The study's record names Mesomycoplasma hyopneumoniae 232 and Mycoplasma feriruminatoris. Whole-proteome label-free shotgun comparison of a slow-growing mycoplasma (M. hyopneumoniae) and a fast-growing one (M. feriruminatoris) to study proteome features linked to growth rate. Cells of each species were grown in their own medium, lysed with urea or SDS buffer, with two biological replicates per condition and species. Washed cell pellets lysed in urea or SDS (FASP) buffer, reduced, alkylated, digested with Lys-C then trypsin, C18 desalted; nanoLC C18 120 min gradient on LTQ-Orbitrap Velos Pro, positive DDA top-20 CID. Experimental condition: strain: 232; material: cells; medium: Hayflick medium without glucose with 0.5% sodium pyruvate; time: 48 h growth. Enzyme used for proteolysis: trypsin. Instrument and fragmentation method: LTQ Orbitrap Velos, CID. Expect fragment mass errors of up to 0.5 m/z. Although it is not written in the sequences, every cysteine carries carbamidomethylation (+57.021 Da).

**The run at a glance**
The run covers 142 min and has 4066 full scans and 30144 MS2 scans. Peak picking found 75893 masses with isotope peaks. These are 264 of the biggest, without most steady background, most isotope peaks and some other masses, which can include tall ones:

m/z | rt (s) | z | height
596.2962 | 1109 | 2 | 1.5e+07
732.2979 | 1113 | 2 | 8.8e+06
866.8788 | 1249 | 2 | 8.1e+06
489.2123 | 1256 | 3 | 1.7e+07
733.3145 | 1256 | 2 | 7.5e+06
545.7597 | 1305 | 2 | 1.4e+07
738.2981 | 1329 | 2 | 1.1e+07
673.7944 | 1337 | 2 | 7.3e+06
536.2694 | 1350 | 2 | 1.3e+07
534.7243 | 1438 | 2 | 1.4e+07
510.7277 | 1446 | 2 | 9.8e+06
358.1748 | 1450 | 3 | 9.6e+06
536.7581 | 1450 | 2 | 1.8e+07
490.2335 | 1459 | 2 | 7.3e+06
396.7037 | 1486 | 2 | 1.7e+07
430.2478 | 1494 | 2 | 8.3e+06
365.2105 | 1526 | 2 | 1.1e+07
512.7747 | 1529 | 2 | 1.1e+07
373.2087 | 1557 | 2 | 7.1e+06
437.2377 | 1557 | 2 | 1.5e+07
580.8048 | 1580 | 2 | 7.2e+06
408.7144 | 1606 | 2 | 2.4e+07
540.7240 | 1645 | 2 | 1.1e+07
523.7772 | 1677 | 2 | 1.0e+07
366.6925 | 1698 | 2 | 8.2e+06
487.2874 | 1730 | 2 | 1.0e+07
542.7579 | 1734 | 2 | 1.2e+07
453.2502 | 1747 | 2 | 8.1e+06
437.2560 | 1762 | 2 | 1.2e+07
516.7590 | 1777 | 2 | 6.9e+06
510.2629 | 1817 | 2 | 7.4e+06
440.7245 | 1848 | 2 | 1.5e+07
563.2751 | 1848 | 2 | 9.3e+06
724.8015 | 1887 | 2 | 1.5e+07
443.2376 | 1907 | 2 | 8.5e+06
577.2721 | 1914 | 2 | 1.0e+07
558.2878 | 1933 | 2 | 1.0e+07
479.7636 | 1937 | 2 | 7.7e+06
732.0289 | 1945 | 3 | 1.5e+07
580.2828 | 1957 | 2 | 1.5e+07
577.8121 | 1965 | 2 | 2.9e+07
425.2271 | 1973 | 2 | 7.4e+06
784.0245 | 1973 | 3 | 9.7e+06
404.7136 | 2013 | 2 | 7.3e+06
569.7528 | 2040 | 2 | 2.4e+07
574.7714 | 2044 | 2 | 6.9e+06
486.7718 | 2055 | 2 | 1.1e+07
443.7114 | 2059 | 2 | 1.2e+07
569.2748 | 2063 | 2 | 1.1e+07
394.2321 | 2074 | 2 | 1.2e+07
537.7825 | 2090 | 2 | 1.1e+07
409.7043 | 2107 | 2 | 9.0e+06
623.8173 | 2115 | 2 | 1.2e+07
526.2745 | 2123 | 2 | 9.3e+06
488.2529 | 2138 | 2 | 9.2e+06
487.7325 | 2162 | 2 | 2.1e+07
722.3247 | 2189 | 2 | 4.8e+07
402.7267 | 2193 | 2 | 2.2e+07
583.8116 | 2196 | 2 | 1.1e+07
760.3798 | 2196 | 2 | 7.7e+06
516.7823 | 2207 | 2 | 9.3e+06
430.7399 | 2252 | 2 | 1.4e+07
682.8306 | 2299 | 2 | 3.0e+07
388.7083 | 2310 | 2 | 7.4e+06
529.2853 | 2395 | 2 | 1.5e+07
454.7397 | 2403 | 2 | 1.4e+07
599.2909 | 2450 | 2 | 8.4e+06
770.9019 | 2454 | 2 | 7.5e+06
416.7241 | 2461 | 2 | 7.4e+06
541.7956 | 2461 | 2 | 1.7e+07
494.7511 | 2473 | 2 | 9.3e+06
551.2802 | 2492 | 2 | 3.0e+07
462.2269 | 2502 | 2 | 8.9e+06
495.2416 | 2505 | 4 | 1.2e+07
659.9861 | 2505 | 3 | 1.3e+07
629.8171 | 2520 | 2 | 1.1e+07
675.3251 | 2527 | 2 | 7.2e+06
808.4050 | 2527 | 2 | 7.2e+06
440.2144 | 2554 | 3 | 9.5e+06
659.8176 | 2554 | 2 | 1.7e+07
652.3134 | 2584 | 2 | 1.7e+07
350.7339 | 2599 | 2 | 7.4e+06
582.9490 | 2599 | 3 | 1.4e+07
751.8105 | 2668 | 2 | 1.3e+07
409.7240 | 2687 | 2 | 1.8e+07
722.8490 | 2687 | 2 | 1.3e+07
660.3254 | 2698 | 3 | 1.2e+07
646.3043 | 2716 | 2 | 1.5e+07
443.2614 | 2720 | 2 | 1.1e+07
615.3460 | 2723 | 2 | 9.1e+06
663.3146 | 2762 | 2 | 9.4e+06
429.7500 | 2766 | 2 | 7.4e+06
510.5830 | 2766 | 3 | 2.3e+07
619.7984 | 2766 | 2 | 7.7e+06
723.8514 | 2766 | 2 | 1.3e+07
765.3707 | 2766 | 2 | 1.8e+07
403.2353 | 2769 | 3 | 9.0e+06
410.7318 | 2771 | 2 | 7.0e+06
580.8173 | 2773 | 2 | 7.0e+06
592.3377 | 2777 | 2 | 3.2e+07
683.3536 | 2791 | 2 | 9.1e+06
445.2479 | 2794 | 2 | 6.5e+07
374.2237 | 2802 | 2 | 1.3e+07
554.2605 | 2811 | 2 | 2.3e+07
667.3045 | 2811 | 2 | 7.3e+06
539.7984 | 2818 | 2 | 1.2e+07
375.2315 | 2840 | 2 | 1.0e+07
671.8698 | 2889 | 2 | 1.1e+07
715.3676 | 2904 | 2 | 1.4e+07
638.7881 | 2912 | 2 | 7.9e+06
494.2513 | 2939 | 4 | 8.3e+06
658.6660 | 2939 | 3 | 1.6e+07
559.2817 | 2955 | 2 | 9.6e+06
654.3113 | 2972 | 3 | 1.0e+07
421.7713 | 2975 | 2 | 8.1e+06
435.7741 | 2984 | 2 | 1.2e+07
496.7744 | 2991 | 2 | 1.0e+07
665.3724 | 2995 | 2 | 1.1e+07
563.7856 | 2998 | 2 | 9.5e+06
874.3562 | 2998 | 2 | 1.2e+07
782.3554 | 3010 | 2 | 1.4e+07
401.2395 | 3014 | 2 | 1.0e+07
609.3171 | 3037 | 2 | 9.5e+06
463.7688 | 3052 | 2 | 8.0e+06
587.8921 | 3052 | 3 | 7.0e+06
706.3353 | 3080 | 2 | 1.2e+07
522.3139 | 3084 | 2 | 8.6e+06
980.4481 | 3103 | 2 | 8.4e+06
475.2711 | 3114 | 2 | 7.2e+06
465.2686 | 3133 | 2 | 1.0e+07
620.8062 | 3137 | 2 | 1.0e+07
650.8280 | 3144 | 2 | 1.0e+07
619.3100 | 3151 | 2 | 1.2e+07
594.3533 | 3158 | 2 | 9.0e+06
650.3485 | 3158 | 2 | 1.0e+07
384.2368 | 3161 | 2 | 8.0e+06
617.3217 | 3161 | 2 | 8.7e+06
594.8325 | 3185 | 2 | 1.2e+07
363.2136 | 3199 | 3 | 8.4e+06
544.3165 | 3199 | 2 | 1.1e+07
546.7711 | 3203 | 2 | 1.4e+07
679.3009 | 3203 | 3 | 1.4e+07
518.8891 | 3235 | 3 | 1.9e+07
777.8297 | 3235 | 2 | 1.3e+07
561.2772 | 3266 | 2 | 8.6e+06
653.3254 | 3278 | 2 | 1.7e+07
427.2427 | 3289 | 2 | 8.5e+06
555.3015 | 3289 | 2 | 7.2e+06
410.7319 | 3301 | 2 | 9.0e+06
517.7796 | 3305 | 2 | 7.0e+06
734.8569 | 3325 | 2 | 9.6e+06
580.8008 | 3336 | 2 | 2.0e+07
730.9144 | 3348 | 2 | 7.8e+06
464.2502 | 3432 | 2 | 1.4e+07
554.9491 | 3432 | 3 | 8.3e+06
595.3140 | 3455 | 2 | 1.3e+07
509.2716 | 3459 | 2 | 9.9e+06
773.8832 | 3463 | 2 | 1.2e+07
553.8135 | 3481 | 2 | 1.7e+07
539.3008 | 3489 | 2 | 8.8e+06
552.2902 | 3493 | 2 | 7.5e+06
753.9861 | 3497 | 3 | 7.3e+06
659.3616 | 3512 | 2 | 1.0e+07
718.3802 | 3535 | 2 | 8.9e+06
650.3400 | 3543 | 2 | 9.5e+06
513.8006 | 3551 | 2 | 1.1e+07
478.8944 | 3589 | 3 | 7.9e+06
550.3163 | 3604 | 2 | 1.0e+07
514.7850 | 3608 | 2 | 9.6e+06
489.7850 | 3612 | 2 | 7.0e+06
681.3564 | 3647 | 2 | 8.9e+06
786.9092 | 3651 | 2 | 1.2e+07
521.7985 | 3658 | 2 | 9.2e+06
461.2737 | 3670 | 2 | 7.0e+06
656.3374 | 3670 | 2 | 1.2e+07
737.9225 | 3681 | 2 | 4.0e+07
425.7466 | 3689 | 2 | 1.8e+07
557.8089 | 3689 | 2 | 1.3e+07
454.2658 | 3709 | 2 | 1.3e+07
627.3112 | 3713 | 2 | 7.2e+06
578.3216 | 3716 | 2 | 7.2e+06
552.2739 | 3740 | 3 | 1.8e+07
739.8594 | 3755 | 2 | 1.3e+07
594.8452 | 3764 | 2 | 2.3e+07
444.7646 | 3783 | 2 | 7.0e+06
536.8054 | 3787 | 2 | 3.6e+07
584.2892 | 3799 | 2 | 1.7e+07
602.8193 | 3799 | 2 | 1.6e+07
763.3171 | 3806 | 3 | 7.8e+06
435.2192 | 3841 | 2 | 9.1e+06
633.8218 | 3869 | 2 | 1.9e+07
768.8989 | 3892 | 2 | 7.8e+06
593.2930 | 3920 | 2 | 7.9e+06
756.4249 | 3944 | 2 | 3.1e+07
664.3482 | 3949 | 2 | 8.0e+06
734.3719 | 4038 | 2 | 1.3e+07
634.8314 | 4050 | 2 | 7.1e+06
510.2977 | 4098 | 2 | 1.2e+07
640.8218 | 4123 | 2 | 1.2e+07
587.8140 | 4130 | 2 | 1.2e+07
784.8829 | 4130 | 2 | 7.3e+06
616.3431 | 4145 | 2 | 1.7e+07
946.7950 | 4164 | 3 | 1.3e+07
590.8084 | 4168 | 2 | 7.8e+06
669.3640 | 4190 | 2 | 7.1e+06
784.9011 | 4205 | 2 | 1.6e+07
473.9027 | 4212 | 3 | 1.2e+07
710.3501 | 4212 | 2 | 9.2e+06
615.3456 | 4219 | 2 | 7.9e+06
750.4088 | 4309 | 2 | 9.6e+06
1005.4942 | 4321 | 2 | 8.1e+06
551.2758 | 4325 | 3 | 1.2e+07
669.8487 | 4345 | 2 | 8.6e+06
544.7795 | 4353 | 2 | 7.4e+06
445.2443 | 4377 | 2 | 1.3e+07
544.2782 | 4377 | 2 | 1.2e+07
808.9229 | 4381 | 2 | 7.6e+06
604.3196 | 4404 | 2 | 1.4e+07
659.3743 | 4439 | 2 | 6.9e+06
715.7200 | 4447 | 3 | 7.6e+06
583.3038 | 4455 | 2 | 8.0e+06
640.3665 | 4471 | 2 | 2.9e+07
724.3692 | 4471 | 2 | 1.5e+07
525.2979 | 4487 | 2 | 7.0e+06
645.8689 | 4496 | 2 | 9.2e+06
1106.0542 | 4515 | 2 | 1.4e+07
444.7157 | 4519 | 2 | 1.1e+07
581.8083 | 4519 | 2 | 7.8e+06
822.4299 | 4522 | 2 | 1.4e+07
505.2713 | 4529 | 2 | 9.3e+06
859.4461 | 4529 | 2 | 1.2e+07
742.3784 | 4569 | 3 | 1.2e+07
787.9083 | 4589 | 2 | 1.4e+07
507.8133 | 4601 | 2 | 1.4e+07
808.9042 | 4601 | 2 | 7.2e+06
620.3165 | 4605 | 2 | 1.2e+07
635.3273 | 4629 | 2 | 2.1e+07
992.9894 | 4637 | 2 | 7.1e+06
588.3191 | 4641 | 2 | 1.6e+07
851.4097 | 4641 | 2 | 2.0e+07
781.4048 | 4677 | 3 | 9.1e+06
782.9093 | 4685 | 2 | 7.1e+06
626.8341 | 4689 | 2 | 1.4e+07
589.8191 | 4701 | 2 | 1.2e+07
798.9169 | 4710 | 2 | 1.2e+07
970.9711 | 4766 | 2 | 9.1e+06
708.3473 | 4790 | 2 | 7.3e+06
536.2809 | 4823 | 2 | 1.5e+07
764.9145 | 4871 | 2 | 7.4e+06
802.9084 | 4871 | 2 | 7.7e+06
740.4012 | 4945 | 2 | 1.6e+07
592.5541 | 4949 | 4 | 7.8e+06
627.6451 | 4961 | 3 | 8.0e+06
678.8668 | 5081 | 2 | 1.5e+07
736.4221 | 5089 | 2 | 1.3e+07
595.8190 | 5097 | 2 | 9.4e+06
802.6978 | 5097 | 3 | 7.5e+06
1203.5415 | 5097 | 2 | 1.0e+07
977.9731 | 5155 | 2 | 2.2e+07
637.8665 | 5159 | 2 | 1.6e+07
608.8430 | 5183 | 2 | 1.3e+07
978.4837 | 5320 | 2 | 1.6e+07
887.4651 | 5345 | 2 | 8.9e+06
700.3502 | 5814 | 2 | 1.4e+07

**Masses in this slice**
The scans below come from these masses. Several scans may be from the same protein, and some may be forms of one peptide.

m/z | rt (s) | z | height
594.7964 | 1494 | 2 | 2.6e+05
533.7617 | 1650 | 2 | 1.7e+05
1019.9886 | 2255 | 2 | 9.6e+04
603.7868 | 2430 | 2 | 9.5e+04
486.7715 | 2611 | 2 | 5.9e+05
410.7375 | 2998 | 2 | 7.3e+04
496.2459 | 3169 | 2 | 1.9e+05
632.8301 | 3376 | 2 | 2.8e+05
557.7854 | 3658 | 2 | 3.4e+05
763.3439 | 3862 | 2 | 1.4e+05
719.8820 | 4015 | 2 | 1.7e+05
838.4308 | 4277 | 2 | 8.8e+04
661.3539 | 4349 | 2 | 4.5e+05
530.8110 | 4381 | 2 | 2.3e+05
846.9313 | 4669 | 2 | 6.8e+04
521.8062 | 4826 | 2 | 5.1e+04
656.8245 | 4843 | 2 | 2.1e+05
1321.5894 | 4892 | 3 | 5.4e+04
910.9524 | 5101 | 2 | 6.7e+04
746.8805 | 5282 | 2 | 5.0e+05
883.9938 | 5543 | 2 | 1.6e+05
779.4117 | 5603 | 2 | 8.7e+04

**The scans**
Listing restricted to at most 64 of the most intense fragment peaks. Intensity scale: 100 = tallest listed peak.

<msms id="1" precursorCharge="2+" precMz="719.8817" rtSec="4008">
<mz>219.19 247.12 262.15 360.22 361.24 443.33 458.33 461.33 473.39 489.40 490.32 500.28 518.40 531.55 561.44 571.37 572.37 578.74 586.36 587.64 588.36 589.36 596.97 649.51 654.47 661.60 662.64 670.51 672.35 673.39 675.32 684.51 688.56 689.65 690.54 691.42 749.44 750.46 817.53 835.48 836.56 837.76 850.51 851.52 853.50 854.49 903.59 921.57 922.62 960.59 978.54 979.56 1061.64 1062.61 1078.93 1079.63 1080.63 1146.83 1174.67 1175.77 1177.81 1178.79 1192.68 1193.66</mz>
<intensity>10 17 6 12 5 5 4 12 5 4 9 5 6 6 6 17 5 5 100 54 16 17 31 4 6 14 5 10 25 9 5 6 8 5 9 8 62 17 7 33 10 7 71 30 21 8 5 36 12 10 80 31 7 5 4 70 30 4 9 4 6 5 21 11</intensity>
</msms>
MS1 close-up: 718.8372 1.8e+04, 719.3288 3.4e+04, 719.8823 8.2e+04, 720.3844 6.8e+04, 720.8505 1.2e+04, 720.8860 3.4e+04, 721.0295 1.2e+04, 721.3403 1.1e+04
Peak identities: y2 +DK (262.15), y3 +V (361.24), y4 +Q (489.40), y5 +P (586.36), y6 +Y (749.44), y7 +T (850.51), y8 +A (921.57), y9 +G (978.54), y10 +T (1079.63), y11 +L (1192.68), y11^2 (596.97), y12^2 +F (670.51), b2 +VF (247.12), b3 +L (360.22), b4 +T (461.33), b5 +G (518.40), b6 +A (589.36), b7 +T (690.54), b8 +Y (853.50), b11 +PQV (1177.81), y8-H2O (903.59), y9-H2O (960.59), y11-H2O (1174.67), y12-H2O^2 (661.60), b4-H2O (443.33), b5-H2O (500.28), b6-H2O (571.37), b7-H2O (672.35), b8-H2O (835.48), a2 (219.19), a5 (490.32), a6 (561.44), b7-H2O+i (673.39), y6+i (750.46), b8-H2O+i (836.56), y7+i (851.52), b8+i (854.49), y8+i (922.62), y9+i (979.56), y10+i (1080.63), y11-H2O+i (1175.77), b11+i (1178.79), y11+i (1193.66)
Putative IDs: {"VFLTGATYPQVDK": "99%"}

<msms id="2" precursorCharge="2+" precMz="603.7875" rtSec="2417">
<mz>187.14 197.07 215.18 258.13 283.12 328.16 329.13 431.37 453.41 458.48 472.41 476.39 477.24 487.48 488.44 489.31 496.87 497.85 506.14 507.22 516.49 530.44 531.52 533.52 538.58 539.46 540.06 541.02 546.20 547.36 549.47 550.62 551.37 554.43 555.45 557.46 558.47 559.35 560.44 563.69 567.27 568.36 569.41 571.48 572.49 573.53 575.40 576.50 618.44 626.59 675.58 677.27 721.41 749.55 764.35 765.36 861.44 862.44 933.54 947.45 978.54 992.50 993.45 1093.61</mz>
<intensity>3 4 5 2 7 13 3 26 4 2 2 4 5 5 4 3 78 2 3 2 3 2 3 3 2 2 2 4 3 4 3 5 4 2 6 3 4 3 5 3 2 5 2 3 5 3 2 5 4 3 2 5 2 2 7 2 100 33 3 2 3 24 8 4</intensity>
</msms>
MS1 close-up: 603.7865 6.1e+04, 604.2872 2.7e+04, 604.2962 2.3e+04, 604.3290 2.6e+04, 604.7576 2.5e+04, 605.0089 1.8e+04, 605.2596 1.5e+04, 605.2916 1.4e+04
Peak identities: y4 (477.24), y6 +AE (677.27), y7 +S (764.35), y8 +P (861.44), y8^2 (431.37), y9 +M (992.50), y9^2 (496.87), y10 +T (1093.61), b2 +IT (215.18), b5 +MPS (530.44), y2-H2O (258.13), b2-H2O (197.07), b3-H2O (328.16), a2 (187.14), y7+i (765.36), y8+i (862.44), y9+i (993.45)
Putative IDs: {"ITMPSAESNEK": "95%"}

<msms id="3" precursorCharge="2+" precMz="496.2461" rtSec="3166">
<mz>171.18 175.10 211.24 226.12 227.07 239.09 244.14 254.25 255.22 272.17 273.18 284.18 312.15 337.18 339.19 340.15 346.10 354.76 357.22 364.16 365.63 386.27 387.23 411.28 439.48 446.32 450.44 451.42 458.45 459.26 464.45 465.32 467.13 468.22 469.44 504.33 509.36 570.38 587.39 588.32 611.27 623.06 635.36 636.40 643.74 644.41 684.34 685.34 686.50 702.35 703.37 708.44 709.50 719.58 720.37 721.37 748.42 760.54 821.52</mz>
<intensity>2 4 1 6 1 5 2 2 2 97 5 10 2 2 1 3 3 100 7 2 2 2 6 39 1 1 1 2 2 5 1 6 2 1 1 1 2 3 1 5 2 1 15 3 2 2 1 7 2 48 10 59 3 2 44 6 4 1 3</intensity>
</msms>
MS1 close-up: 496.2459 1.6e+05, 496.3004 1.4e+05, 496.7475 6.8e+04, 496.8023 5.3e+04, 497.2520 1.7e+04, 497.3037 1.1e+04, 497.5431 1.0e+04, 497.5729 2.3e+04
Peak identities: y1 +R (175.10), y2 +P (272.17), y3 +D (387.23), y5 +FT (635.36), y6 +I (748.42), b2 +QD (244.14), b3 +I (357.22), b6 +FTD (720.37), y2-H2O (254.25), b2-H2O (226.12), b3-NH3 (340.15), b5-NH3 (588.32), b6-H2O (702.35), y5+i (636.40), b6+i (721.37)
Putative IDs: {"QDIFTDPR": "99%"}

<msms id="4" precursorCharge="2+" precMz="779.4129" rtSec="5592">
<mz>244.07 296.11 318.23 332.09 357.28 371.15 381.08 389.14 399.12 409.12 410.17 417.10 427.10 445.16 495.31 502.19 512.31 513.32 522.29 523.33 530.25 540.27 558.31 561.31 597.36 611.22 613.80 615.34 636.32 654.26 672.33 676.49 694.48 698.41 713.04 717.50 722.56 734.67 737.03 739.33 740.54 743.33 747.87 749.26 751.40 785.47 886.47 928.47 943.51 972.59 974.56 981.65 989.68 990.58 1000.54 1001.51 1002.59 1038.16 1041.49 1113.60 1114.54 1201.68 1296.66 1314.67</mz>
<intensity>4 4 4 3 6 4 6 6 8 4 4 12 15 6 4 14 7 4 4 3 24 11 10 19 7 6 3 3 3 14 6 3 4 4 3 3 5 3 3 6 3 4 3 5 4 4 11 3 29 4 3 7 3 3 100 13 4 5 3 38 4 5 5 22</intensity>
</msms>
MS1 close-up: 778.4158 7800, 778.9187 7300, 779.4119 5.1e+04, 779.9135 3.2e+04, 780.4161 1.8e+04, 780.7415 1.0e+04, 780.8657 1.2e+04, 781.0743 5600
Peak identities: y2 +PK (244.07), y3 +I (357.28), y5 +GF (561.31), y6 +D (676.49), y8 +IP (886.47), y9 +G (943.51), y10 +G (1000.54), y11 +I (1113.60), y12^2 +I (613.80), b3 +EDS (332.09), b4 +I (445.16), b5 +I (558.31), b6 +G (615.34), b7 +G (672.33), b8 +I (785.47), b12 (1201.68), b13 +I (1314.67), b4-H2O (427.10), b5-H2O (540.27), b6-H2O (597.36), b7-H2O (654.26), a4 (417.10), a5 (530.25), y10+i (1001.51), y11+i (1114.54)
Putative IDs: {"EDSIIGGIPDGFIPK": "99%"}

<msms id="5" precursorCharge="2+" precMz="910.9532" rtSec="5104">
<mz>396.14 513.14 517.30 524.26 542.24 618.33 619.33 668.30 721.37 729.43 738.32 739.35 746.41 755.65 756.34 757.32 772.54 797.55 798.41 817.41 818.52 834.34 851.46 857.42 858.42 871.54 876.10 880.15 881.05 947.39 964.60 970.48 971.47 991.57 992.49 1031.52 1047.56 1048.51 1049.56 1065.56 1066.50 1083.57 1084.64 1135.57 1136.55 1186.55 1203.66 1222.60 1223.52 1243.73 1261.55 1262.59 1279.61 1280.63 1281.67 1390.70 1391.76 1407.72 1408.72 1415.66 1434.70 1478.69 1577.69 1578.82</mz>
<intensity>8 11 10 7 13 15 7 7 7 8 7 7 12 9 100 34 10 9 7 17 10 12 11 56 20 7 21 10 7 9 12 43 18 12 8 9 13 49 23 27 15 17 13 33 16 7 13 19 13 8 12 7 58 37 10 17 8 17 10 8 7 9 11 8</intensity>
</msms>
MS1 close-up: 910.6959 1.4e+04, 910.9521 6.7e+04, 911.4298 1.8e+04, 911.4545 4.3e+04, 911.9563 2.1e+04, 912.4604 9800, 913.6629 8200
Peak identities: y6 (756.34), y7 +T (857.42), y8 +L (970.48), y9 +I (1083.57), y9^2 (542.24), b7 (851.46), b8 +L (964.60), b9 +T (1065.56), b13 (1577.69), y6-NH3 (739.35), b6-NH3 (721.37), b7-NH3 (834.34), b8-NH3 (947.39), b9-H2O (1047.56), b9-NH3 (1048.51), a12 (1434.70), y6+i (757.32), y7+i (858.42), y8+i (971.47), b9-NH3+i (1049.56), b9+i (1066.50), y9+i (1084.64), b13+i (1578.82)
Putative IDs: {"GFYQNQILTPWNDPK": "90%"}

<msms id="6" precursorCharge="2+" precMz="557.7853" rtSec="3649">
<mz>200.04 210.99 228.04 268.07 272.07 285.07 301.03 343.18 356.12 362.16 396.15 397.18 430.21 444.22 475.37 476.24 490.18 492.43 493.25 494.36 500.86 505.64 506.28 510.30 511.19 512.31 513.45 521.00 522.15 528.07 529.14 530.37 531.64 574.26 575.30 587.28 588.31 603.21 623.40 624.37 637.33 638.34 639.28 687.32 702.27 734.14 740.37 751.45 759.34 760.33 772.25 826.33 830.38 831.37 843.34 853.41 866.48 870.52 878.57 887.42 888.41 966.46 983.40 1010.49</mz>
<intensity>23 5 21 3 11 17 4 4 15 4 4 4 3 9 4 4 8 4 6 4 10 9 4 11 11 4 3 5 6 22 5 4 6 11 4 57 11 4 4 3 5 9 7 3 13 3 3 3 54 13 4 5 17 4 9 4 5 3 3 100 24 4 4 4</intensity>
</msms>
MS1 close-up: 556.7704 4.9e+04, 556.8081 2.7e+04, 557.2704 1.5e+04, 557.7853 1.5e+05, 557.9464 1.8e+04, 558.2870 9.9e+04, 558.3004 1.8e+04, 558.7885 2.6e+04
Peak identities: y2 +PR (272.07), y3 +A (343.18), y4 +F (490.18), y5 +P (587.28), y6 +D (702.27), y7 +G (759.34), y8 +A (830.38), y9 +G (887.42), y9^2 (444.22), y10^2 +L (500.86), b2 +NL (228.04), b3 +G (285.07), b4 +A (356.12), b6 +GD (528.07), b8 +PF (772.25), b9 +A (843.34), y10-NH3 (983.40), b2-NH3 (210.99), b3-NH3 (268.07), b5-NH3 (396.15), b9-NH3 (826.33), a2 (200.04), b6+i (529.14), y5+i (588.31), y7+i (760.33), y8+i (831.37), y9+i (888.41)
Putative IDs: {"NLGAGDPFAPR": "99%"}

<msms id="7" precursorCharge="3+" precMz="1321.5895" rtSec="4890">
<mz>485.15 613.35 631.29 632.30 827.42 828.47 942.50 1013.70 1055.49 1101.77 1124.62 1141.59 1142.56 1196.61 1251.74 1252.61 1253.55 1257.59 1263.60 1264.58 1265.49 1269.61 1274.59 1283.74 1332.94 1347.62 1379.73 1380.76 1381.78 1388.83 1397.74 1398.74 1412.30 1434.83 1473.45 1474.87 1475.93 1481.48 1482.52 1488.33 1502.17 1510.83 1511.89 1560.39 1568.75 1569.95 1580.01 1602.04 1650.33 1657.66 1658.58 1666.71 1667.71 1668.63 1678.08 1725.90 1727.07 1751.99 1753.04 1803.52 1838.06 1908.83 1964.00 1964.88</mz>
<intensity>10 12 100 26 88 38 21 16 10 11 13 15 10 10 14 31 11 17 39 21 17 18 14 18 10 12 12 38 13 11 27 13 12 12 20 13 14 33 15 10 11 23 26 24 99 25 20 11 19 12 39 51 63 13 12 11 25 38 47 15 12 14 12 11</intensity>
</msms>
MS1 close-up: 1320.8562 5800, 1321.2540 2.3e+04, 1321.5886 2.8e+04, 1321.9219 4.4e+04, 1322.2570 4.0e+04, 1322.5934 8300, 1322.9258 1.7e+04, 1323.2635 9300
Peak identities: y5 (631.29), y7 +PV (827.42), y8 +D (942.50), y10 +QA (1141.59), y11 +Q (1269.61), y12 +Q (1397.74), y13 +I (1510.83), y15 +SQ (1725.90), y29^2 (1751.99), y32^3 +PST (1263.60), b22^2 (1283.74), b23^2 +Q (1347.62), b25^2 +QQ (1475.93), b27^2 +AD (1568.75), b29^2 +PV (1666.71), b33^2 (1908.83), y5-H2O (613.35), y10-NH3 (1124.62), y11-NH3 (1252.61), y12-H2O (1379.73), y18-H2O^2 (1055.49), b22-H2O^2 (1274.59), b26-H2O^2 (1502.17), y5+i (632.30), y7+i (828.47), y10+i (1142.56), y11-NH3+i (1253.55), y12+i (1398.74)
Putative IDs: {"SSPSTPTSWYDHQTEMQ[Deamidated]SWSQIQQQADPVPEEEK": "45%", "SSPSTPTSWYDHQTEMQSWSQ[Deamidated]IQQQADPVPEEEK": "20%", "SSPSTPTSWYDHQ[Deamidated]TEMQSWSQIQQQADPVPEEEK": "15%"}
Same sequence; the site is what is uncertain.

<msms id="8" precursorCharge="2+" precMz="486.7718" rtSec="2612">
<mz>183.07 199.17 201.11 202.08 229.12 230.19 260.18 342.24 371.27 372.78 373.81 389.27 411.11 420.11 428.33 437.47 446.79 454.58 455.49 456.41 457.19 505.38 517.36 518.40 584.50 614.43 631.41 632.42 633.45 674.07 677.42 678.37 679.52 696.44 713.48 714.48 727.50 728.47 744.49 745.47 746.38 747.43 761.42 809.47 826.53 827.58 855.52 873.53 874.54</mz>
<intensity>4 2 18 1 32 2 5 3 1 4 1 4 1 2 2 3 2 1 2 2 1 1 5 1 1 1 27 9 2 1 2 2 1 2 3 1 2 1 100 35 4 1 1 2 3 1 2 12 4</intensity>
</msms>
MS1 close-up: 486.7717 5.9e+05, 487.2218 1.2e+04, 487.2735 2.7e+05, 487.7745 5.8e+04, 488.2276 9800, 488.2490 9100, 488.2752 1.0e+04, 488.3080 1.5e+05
Peak identities: y2 +LK (260.18), y3 +E (389.27), y4 +Q (517.36), y5 +N (631.41), y6 +L (744.49), y6^2 (372.78), y7 +E (873.53), y7^2 (437.47), b2 +VE (229.12), b3 +L (342.24), b4 +N (456.41), b6 +QE (713.48), b7 +L (826.53), y6-NH3 (727.50), b6-NH3 (696.44), b7-NH3 (809.47), a2 (201.11), y4+i (518.40), y5+i (632.42), b6+i (714.48), y6-NH3+i (728.47), y6+i (745.47), b7+i (827.58), y7+i (874.54)
Putative IDs: {"VELNQELK": "99%"}

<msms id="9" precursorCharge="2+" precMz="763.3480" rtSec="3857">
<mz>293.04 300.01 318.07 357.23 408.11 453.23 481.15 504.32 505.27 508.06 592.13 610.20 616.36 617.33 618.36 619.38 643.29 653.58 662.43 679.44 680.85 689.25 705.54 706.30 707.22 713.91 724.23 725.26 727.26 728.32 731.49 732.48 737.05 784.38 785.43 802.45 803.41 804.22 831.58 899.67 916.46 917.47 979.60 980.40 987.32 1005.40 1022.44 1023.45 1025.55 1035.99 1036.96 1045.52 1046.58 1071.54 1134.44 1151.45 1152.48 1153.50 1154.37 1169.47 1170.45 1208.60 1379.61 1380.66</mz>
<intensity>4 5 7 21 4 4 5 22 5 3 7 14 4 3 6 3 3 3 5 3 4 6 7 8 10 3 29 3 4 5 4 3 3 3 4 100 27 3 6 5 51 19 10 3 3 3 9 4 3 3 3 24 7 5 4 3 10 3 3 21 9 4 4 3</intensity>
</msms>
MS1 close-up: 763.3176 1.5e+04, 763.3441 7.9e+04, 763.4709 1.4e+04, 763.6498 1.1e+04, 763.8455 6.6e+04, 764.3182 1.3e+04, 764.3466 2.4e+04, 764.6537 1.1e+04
Peak identities: y3 +PIK (357.23), y4 +F (504.32), y5 +N (618.36), y6 +S (705.54), y7 +P (802.45), y8 +N (916.46), y9 +E (1045.52), y10 +Y (1208.60), y11^2 +D (662.43), b3 +DSD (318.07), b4 +Y (481.15), b5 +E (610.20), b6 +N (724.23), b9 +PSN (1022.44), b10 +F (1169.47), b12 +PI (1379.61), y7-H2O (784.38), y7-NH3 (785.43), b3-H2O (300.01), b5-H2O (592.13), b6-NH3 (707.22), b9-NH3 (1005.40), b10-H2O (1151.45), b10-NH3 (1152.48), a4 (453.23), b6-H2O or y12^2 (706.30), y4+i (505.27), y5+i (619.38), b6+i (725.26), y7+i (803.41), y8+i (917.47), b9+i (1023.45), y9+i (1046.58), b10-NH3+i (1153.50), b10+i (1170.45), b12+i (1380.66)
Putative IDs: {"DSDYENPSNFPIK": "90%"}

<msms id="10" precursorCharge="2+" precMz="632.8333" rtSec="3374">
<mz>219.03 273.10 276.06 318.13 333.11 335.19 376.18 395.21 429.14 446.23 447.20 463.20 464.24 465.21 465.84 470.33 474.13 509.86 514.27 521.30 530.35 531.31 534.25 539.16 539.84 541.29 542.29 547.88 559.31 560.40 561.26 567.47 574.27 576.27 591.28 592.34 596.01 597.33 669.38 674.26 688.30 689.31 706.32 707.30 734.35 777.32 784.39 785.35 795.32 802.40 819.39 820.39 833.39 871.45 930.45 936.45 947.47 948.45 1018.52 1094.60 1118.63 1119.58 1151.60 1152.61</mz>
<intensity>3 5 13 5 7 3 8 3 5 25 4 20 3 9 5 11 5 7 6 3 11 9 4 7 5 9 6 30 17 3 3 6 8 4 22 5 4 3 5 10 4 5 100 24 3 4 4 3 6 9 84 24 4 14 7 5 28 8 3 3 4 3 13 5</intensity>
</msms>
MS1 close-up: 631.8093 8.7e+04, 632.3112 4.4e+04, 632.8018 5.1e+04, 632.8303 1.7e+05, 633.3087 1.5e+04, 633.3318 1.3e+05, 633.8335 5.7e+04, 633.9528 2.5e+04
Peak identities: y3 +TQK (376.18), y4 +S (463.20), y5 +Q (591.28), y6 +D (706.32), y7 +I (819.39), y8 +Q (947.47), y9 +F (1094.60), y9^2 (547.88), y10 +G (1151.60), y10^2 (576.27), b3 +IGF (318.13), b4 +Q (446.23), b5 +I (559.31), b6 +D (674.26), b7 +Q (802.40), b10 +STQ (1118.63), y5-NH3 (574.27), y6-H2O (688.30), y6-NH3 (689.31), y8-NH3 (930.45), y8-H2O^2 (465.21), b4-NH3 (429.14), b5-H2O (541.29), b7-H2O (784.39), b8-H2O (871.45), b4+i (447.20), y4+i (464.24), b5+i (560.40), y5+i (592.34), y6+i (707.30), y7+i (820.39), y8+i (948.45), b10+i (1119.58), y10+i (1152.61)
Putative IDs: {"IGFQIDQSTQK": "99%"}

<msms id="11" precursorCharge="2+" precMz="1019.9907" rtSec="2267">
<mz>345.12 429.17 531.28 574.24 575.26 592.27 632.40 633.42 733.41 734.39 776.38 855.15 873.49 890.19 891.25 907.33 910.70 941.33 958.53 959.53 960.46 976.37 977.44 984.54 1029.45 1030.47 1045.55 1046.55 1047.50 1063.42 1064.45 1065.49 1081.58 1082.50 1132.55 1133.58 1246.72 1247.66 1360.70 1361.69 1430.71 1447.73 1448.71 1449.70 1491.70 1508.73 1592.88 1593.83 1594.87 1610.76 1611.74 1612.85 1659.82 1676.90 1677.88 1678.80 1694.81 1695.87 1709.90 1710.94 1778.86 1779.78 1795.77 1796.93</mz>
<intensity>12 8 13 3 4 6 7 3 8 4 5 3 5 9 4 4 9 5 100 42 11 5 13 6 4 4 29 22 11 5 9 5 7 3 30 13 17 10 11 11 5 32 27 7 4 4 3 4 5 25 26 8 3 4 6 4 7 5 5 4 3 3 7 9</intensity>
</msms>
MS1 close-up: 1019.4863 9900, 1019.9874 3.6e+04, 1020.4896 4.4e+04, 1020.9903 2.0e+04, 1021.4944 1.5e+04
Peak identities: y3 +TPK (345.12), y5 +SV (531.28), y6 +T (632.40), y7 +T (733.41), y9 +PQ (958.53), y10 +S (1045.55), y11 +S (1132.55), y12 +N (1246.72), y13 +N (1360.70), y14 +S (1447.73), y15 +Y (1610.76), y16 +V (1709.90), b4 (429.17), b5 +Y (592.27), b8 +SNN (907.33), b10 +SS (1081.58), b14 (1508.73), b16 +SV (1694.81), b17 +T (1795.77), y14-NH3 (1430.71), y15-H2O (1592.88), y15-NH3 (1593.83), y17-H2O^2 (910.70), b5-H2O (574.24), b5-NH3 (575.26), b7-NH3 (776.38), b9-H2O (976.37), b9-NH3 (977.44), b10-H2O (1063.42), b10-NH3 (1064.45), b14-NH3 (1491.70), b16-H2O (1676.90), b16-NH3 (1677.88), b17-NH3 (1778.86), y6+i (633.42), y7+i (734.39), y9+i (959.53), y10+i (1046.55), b10-NH3+i (1065.49), b10+i (1082.50), y11+i (1133.58), y12+i (1247.66), y13+i (1361.69), y14+i (1448.71), y15-NH3+i (1594.87), y15+i (1611.74), b16-NH3+i (1678.80), b16+i (1695.87), y16+i (1710.94), b17-NH3+i (1779.78), b17+i (1796.93)
Putative IDs: {"SNQVYSNNSSPQTTSVTPK": "99%"}

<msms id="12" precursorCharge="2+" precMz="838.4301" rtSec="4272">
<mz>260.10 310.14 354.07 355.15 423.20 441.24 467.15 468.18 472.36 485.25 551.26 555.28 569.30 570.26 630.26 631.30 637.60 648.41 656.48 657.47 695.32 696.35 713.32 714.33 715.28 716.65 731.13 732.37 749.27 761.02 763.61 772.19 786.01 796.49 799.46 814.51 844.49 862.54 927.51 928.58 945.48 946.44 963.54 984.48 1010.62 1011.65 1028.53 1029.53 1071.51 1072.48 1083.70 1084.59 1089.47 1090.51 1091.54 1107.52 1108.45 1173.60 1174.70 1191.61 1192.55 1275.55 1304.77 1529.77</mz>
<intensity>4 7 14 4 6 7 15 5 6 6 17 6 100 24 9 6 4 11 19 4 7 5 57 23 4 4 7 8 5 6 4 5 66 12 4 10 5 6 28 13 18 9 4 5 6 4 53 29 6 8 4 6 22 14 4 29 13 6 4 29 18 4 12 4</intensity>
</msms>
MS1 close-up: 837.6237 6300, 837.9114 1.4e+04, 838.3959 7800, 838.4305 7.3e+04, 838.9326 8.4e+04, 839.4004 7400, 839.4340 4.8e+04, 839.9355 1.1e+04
Peak identities: y2 +LK (260.10), y4 +PD (472.36), y5 +P (569.30), y6 +S (656.48), y7 +G (713.32), y8 +T (814.51), y9 +I (927.51), y10 +T (1028.53), y11 +Y (1191.61), y12 +L (1304.77), b4 (485.25), b5 +Y (648.41), b6 +T (749.27), b7 +I (862.54), b8 +T (963.54), b10 +GS (1107.52), y5-H2O (551.26), y7-H2O (695.32), y8-H2O (796.49), y10-H2O (1010.62), y11-H2O (1173.60), b3-H2O (354.07), b4-H2O (467.15), b5-H2O (630.26), b6-NH3 (732.37), b7-H2O (844.49), b8-H2O (945.48), b10-H2O (1089.47), y5+i (570.26), y6+i (657.47), y7+i (714.33), y9+i (928.58), y10-H2O+i (1011.65), y10+i (1029.53), b10+i (1108.45), y11-H2O+i (1174.70), y11+i (1192.55)
Putative IDs: {"ENQLYTITGSPPDLK": "99%"}

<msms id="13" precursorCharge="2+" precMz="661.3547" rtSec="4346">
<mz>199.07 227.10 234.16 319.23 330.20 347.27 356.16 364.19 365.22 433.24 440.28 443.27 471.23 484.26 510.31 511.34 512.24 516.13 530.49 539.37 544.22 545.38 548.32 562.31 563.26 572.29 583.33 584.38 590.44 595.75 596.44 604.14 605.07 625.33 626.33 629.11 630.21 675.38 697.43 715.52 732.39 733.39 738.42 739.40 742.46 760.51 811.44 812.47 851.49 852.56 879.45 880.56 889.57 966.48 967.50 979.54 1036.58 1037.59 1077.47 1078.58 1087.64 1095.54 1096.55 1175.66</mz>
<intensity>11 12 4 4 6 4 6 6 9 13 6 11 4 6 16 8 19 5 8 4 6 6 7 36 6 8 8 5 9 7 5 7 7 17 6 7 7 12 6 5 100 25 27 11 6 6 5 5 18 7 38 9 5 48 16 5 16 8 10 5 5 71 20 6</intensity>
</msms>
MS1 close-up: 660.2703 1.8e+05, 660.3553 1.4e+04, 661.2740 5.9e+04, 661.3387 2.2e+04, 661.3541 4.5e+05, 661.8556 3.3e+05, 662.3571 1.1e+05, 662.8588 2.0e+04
Peak identities: y3 +ATK (319.23), y4 +N (433.24), y5 +E (562.31), y6 +L (675.38), y7 +G (732.39), y8 +F (879.45), y8^2 (440.28), y9 +S (966.48), y10 +E (1095.54), y10^2 (548.32), b2 +LL (227.10), b3 +E (356.16), b4 +S (443.27), b5 +F (590.44), b7 +GL (760.51), b8 +E (889.57), b11 +NAT (1175.66), y5-H2O (544.22), y10-H2O (1077.47), b5-H2O (572.29), b7-H2O (742.46), a2 (199.07), y5+i (563.26), y7+i (733.39), y8+i (880.56), y9+i (967.50), y10+i (1096.55)
Putative IDs: {"LLESFGLENATK": "99%"}

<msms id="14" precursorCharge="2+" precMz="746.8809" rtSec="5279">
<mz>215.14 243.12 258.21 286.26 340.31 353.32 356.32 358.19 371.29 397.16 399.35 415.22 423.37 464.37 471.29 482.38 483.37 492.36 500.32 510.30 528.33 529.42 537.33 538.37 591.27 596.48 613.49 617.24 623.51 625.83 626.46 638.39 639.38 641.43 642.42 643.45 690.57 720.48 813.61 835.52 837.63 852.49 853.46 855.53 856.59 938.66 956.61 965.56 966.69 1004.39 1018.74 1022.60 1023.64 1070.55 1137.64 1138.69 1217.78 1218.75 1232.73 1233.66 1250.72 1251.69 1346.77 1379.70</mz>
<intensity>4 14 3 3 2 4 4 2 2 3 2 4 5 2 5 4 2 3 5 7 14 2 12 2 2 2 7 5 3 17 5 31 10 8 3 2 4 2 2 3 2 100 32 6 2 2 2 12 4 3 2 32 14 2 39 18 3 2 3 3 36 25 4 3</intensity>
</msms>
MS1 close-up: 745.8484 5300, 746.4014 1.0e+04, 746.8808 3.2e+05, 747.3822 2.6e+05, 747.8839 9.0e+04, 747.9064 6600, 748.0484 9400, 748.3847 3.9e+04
Peak identities: y3 +FEK (423.37), y4 +N (537.33), y5 +T (638.39), y7 +DV (852.49), y8 +I (965.56), y9 +G (1022.60), y10 +D (1137.64), y11 +I (1250.72), y11^2 (625.83), y12 +E (1379.70), y12^2 (690.57), b2 +IE (243.12), b3 +I (356.32), b4 +D (471.29), b5 +G (528.33), b6 +I (641.43), b8 +DV (855.53), b9 +T (956.61), b10 +N (1070.55), b11 +F (1217.78), b12 +E (1346.77), y2-H2O (258.21), y6-NH3 (720.48), y7-NH3 (835.52), y11-H2O (1232.73), y11-NH3 (1233.66), b5-H2O (510.30), b6-H2O (623.51), b9-H2O (938.66), a2 (215.14), a5 (500.32), a6 (613.49), b5+i (529.42), y4+i (538.37), y5+i (639.38), b6+i (642.42), y7+i (853.46), b8+i (856.59), y8+i (966.69), y9+i (1023.64), y10+i (1138.69), b11+i (1218.75), y11+i (1251.69)
Putative IDs: {"IEIDGIDVTNFEK": "99%"}

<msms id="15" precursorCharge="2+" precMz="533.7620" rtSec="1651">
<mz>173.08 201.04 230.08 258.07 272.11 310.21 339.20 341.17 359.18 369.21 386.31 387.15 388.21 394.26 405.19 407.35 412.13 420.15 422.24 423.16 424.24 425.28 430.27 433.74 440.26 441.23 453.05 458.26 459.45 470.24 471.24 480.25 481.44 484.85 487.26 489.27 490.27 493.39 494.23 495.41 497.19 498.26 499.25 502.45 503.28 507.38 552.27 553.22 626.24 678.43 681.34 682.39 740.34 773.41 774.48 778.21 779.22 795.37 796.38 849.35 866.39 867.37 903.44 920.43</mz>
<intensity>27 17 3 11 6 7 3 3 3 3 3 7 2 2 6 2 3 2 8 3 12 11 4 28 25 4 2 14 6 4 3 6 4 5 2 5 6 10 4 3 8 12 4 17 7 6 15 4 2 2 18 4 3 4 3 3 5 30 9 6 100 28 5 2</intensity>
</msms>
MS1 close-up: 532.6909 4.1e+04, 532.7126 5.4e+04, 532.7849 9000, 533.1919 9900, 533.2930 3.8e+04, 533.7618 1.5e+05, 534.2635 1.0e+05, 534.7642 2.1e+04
Peak identities: y2 +YK (310.21), y3 +N (424.24), y4 +Q (552.27), y5 +E (681.34), y5^2 (341.17), y6 +N (795.37), y7 +A (866.39), y7^2 (433.74), y8^2 +I (490.27), b2 +SI (201.04), b3 +A (272.11), b4 +N (386.31), b8 (920.43), y7-NH3 (849.35), b4-NH3 (369.21), b5-H2O (497.19), b5-NH3 (498.26), b6-NH3 (626.24), b7-NH3 (740.34), b8-NH3 (903.44), a2 (173.08), a5 (487.26), b5-NH3+i (499.25), y4+i (553.22), y5+i (682.39), y6+i (796.38), y7+i (867.37)
Putative IDs: {"SIANEQNYK": "99%"}

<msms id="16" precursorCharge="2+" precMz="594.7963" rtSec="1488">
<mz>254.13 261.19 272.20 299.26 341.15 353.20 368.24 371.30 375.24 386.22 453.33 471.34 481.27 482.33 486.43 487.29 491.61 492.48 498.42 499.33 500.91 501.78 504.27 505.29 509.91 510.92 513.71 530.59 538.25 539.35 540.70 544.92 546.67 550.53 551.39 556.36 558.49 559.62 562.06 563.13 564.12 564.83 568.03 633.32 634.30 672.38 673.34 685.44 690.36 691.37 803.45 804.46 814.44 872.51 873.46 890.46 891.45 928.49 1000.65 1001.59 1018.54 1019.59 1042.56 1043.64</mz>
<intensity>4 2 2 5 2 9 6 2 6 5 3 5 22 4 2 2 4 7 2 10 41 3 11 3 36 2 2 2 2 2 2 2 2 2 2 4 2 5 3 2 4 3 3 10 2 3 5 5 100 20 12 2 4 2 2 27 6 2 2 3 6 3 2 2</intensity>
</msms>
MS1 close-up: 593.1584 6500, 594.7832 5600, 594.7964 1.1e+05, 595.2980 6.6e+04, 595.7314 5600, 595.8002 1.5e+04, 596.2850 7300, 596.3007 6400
Peak identities: y2 +NK (261.19), y3 +N (375.24), y4 +E (504.27), y5 +E (633.32), y6 +G (690.36), y7 +L (803.45), y8 +S (890.46), y9 +Q (1018.54), y9^2 (509.91), b3 +AVQ (299.26), b4 +S (386.22), b5 +L (499.33), b6 +G (556.36), b7 +E (685.44), b8 +E (814.44), b9 +N (928.49), b10 +N (1042.56), y4-NH3 (487.29), y6-H2O (672.38), y6-NH3 (673.34), y8-H2O (872.51), y9-NH3 (1001.59), y9-H2O^2 (500.91), b4-H2O (368.24), b5-H2O (481.27), a5 (471.34), y4+i (505.29), y5+i (634.30), y6+i (691.37), y7+i (804.46), y8+i (891.45), y9+i (1019.59)
Putative IDs: {"AVQSLGEENNK": "99%"}

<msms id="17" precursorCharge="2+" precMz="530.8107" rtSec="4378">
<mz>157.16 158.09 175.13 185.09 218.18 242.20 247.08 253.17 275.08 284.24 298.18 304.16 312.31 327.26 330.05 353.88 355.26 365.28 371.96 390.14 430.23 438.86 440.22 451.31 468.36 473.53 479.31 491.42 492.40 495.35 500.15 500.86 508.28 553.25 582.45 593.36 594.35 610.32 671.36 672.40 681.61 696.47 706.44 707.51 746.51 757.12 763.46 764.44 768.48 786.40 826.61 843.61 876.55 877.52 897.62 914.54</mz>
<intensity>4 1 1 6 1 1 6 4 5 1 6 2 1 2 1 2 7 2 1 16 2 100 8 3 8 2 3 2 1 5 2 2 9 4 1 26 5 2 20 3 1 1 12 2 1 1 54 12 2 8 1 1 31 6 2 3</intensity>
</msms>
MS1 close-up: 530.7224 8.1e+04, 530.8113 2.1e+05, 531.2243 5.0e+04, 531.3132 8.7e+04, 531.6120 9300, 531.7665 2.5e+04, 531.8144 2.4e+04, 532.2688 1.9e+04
Peak identities: y2 +AK (218.18), y3 +F (365.28), y4 +N (479.31), y5 +N (593.36), y6 +I (706.44), y6^2 (353.88), y7 +G (763.46), y8 +L (876.55), y8^2 (438.86), y9^2 +L (495.35), b2 +AL (185.09), b3 +L (298.18), b4 +G (355.26), b5 +I (468.36), b6 +N (582.45), b7 +N (696.47), b9 +FA (914.54), b5-NH3 (451.31), a2 (157.16), y5+i (594.35), y6+i (707.51), y7+i (764.44), y8+i (877.52)
Putative IDs: {"ALLGINNFAK": "99%"}

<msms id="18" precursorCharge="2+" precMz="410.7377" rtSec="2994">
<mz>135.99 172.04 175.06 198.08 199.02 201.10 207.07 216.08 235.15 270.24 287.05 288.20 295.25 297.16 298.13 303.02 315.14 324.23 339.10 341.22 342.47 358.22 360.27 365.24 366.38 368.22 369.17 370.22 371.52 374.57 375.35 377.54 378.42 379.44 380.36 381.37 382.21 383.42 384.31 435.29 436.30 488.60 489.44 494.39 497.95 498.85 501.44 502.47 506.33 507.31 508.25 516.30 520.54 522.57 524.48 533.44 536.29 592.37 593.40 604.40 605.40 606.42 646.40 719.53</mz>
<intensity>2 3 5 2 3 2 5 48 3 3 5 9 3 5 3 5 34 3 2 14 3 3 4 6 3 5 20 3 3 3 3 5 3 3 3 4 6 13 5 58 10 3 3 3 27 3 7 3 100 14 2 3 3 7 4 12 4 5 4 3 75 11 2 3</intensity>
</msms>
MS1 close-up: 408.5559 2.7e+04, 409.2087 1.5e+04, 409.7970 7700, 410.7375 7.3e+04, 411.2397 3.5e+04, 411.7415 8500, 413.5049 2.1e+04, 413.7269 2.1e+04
Peak identities: y1 +R (175.06), y2 +I (288.20), y3 +F (435.29), y4 +A (506.33), y5 +V (605.40), b2 +TN (216.08), b3 +V (315.14), b5 +AF (533.44), b6 +I (646.40), y2-H2O (270.24), b2-H2O (198.08), b2-NH3 (199.02), b3-H2O (297.16), b4-H2O (368.22), b4-NH3 (369.17), b5-NH3 (516.30), b4-NH3+i (370.22), y3+i (436.30), y4+i (507.31), y5+i (606.42)
Putative IDs: {"TNVAFIR": "99%"}

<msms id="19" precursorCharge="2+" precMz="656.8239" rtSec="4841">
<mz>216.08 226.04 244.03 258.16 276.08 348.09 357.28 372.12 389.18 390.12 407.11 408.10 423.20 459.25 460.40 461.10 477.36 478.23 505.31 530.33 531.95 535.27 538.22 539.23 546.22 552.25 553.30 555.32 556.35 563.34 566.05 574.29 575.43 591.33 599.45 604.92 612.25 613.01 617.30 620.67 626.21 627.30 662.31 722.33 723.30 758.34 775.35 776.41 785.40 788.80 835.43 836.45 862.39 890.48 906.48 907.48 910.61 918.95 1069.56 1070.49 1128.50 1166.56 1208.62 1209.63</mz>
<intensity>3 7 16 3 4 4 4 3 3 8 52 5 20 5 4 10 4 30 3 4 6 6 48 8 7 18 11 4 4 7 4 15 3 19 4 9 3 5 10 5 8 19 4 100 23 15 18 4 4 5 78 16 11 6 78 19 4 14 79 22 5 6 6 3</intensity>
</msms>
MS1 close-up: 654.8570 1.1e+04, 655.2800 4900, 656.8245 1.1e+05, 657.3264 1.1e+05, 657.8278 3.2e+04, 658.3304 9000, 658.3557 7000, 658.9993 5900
Peak identities: y2 +EK (276.08), y3 +F (423.20), y4 +D (538.22), y6 +AL (722.33), y7 +L (835.43), y8 +A (906.48), y9 +Y (1069.56), y9^2 (535.27), b2 +NE (244.03), b3 +Y (407.11), b4 +A (478.23), b5 +L (591.33), b6 +A (662.31), b7 +L (775.35), b8 +D (890.48), b10 +FE (1166.56), y2-H2O (258.16), b2-H2O (226.04), b3-H2O (389.18), b3-NH3 (390.12), b4-NH3 (461.10), b5-NH3 (574.29), b7-NH3 (758.34), a2 (216.08), a5 (563.34), a8 (862.39), b3+i (408.10), y4+i (539.23), b5-NH3+i (575.43), y6+i (723.30), b7+i (776.41), y7+i (836.45), y8+i (907.48), y9+i (1070.49)
Putative IDs: {"NEYALALDFEK": "99%"}

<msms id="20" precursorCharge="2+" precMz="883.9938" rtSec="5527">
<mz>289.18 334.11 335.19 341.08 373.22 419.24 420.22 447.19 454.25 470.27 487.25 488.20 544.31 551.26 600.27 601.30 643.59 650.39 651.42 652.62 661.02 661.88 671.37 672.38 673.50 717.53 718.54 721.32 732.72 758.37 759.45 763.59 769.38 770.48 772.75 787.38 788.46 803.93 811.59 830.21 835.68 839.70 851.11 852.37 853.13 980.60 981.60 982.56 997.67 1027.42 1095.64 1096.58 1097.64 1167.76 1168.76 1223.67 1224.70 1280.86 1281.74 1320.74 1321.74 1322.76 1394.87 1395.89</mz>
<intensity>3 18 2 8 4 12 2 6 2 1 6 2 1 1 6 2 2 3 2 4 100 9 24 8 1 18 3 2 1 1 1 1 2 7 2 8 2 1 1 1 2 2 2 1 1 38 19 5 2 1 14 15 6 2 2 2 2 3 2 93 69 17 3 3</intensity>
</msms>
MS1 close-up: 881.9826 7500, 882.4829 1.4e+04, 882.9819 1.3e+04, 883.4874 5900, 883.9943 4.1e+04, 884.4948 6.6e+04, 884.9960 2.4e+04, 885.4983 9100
Peak identities: y3 +PTR (373.22), y4 +N (487.25), y5 +L (600.27), y6 +A (671.37), y7 +V (770.48), y9 +PL (980.60), y10 +D (1095.64), y12 +PQ (1320.74), y12^2 (661.02), y13^2 +I (717.53), b3 +IGY (334.11), b4 +I (447.19), b6 +PQ (672.38), b7 +D (787.38), b10 +PLV (1096.58), b12 +AL (1280.86), b13 +N (1394.87), b7-H2O (769.38), a4 (419.24), y4+i (488.20), y5+i (601.30), b6+i (673.50), b7+i (788.46), y9+i (981.60), b10+i (1097.64), b12+i (1281.74), y12+i (1321.74), b13+i (1395.89)
Putative IDs: {"IGYIPQDPLVALNPTR": "99%"}

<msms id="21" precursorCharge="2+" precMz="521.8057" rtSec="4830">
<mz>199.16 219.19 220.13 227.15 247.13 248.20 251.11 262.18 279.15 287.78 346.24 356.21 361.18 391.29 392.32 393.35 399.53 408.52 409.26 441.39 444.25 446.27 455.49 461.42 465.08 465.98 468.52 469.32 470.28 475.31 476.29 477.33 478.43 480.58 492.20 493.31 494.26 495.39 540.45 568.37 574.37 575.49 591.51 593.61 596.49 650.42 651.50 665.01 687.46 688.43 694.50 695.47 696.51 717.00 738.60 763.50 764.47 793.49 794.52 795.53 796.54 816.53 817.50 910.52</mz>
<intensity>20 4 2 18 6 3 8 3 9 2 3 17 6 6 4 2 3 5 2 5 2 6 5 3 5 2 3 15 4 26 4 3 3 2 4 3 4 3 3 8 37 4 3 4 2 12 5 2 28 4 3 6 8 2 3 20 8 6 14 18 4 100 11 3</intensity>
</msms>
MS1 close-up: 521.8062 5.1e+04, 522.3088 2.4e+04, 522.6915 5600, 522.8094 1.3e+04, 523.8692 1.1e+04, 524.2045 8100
Peak identities: y2 +WR (361.18), y3 +N (475.31), y4 +V (574.37), y5 +I (687.46), y6 +E (816.53), b2 +LI (227.15), b3 +E (356.21), b4 +I (469.32), b5 +V (568.37), a2 (199.16), b4+i (470.28), y3+i (476.29), y4+i (575.49), y5+i (688.43), y6+i (817.50)
Putative IDs: {"LIEIVNWR": "99%"}

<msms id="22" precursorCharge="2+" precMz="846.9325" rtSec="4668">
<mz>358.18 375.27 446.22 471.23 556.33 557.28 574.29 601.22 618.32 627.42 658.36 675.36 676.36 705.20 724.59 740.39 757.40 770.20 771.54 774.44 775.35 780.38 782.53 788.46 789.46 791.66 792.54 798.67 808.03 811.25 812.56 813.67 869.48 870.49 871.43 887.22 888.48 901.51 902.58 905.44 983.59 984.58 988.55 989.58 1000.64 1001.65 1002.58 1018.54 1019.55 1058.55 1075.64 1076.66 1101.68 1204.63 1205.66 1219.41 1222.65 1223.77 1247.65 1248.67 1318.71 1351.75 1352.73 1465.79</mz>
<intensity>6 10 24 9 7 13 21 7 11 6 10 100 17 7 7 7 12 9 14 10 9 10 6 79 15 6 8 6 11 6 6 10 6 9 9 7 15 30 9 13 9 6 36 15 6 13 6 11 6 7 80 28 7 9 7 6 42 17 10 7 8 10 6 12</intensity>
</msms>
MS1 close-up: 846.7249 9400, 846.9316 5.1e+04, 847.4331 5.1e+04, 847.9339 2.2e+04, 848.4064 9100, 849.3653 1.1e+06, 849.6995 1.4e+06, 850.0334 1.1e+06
Peak identities: y3 +NNK (375.27), y4 +A (446.22), y5 +Q (574.29), y6 +T (675.36), y7 +L (788.46), y8 +L (901.51), y9 +S (988.55), y10 +S (1075.64), y11 +F (1222.65), y12 +E (1351.75), y13 +N (1465.79), b4 (471.23), b5 +F (618.32), b6 +S (705.20), b7 +S (792.54), b8 +L (905.44), b9 +L (1018.54), b11 +TQ (1247.65), b12 +A (1318.71), y3-NH3 (358.18), y5-H2O (556.33), y5-NH3 (557.28), y6-NH3 (658.36), y10-NH3 (1058.55), y11-H2O (1204.63), b5-NH3 (601.22), b7-H2O (774.44), b8-NH3 (888.48), b9-H2O (1000.64), b10-H2O (1101.68), y7+i (789.46), y8+i (902.58), y9+i (989.58), b9+i (1019.55), y10+i (1076.66), y11+i (1223.77), b11+i (1248.67), y12+i (1352.73)
Putative IDs: {"INNEFSSLLTQANNK": "99%"}

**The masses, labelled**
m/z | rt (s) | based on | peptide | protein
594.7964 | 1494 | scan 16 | AVQSLGEENNK | mhp447
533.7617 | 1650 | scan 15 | SIANEQNYK | mhp447
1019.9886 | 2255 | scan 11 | SNQVYSNNSSPQTTSVTPK | mhp447
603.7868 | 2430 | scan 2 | ITMPSAESNEK | mhp447
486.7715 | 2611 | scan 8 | VELNQELK | ABC transporter ATP-binding protein (A0ABD4SWB8)
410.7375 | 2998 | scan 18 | TNVAFIR | mhp447
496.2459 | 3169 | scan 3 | QDIFTDPR | ABC transporter ATP-binding protein (A0ABD4SWB8)
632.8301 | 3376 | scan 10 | IGFQIDQSTQK | mhp447
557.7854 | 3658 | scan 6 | NLGAGDPFAPR | ABC transporter ATP-binding protein (A0ABD4SWB8)
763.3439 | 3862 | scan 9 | DSDYENPSNFPIK | mhp235
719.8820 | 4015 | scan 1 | VFLTGATYPQVDK | mhp447
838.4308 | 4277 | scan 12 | ENQLYTITGSPPDLK | ABC transporter ATP-binding protein (A0ABD4SWB8)
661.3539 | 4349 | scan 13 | LLESFGLENATK | ABC transporter ATP-binding protein (A0ABD4SWB8)
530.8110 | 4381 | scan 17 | ALLGINNFAK | ABC transporter ATP-binding protein (A0ABD4SWB8)
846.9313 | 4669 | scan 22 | INNEFSSLLTQANNK | mhp447
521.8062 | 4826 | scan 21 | LIEIVNWR | mhp447
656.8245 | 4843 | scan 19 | NEYALALDFEK | ABC transporter ATP-binding protein (A0ABD4SWB8)
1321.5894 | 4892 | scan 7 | SSPSTPTSWYDHQTEMQ[Deamidated]SWSQIQQQADPVPEEEK (only a guess) | mhp447, if the peptide is right
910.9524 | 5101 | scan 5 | GFYQNQILTPWNDPK | mhp447
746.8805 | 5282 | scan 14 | IEIDGIDVTNFEK | ABC transporter ATP-binding protein (A0ABD4SWB8)
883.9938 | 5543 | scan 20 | IGYIPQDPLVALNPTR | ABC transporter ATP-binding protein (A0ABD4SWB8)
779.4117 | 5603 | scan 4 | EDSIIGGIPDGFIPK | mhp235

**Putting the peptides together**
- Scans 1, 2, 5, 10, 11, 15, 16, 18, 21 and 22: 10 peptides of DUF1410 domain-containing protein (mhp447, Q600K8, Mesomycoplasma hyopneumoniae). These scans cover residues 3366-3384, 3461-3471, 3489-3496, 3499-3505, 3552-3560, 3562-3572, 3586-3600, 3673-3683 and 3686-3713 of its 3969 residues. Scan 7 may belong here too.
- Scans 3, 6, 8, 12, 13, 14, 17, 19 and 20: 9 peptides of ABC transporter ATP-binding protein (FEF30_03095, A0ABD4SWB8, Mesomycoplasma hyopneumoniae). These scans cover residues 59-68, 74-86, 98-113, 142-153, 247-254, 272-308 and 333-340 of its 350 residues.
- Scans 4 and 9: 2 peptides of YqaJ viral recombinase domain-containing protein (mhp235, Q601G7, Mesomycoplasma hyopneumoniae). These scans cover residues 120-134 and 188-200 of its 270 residues.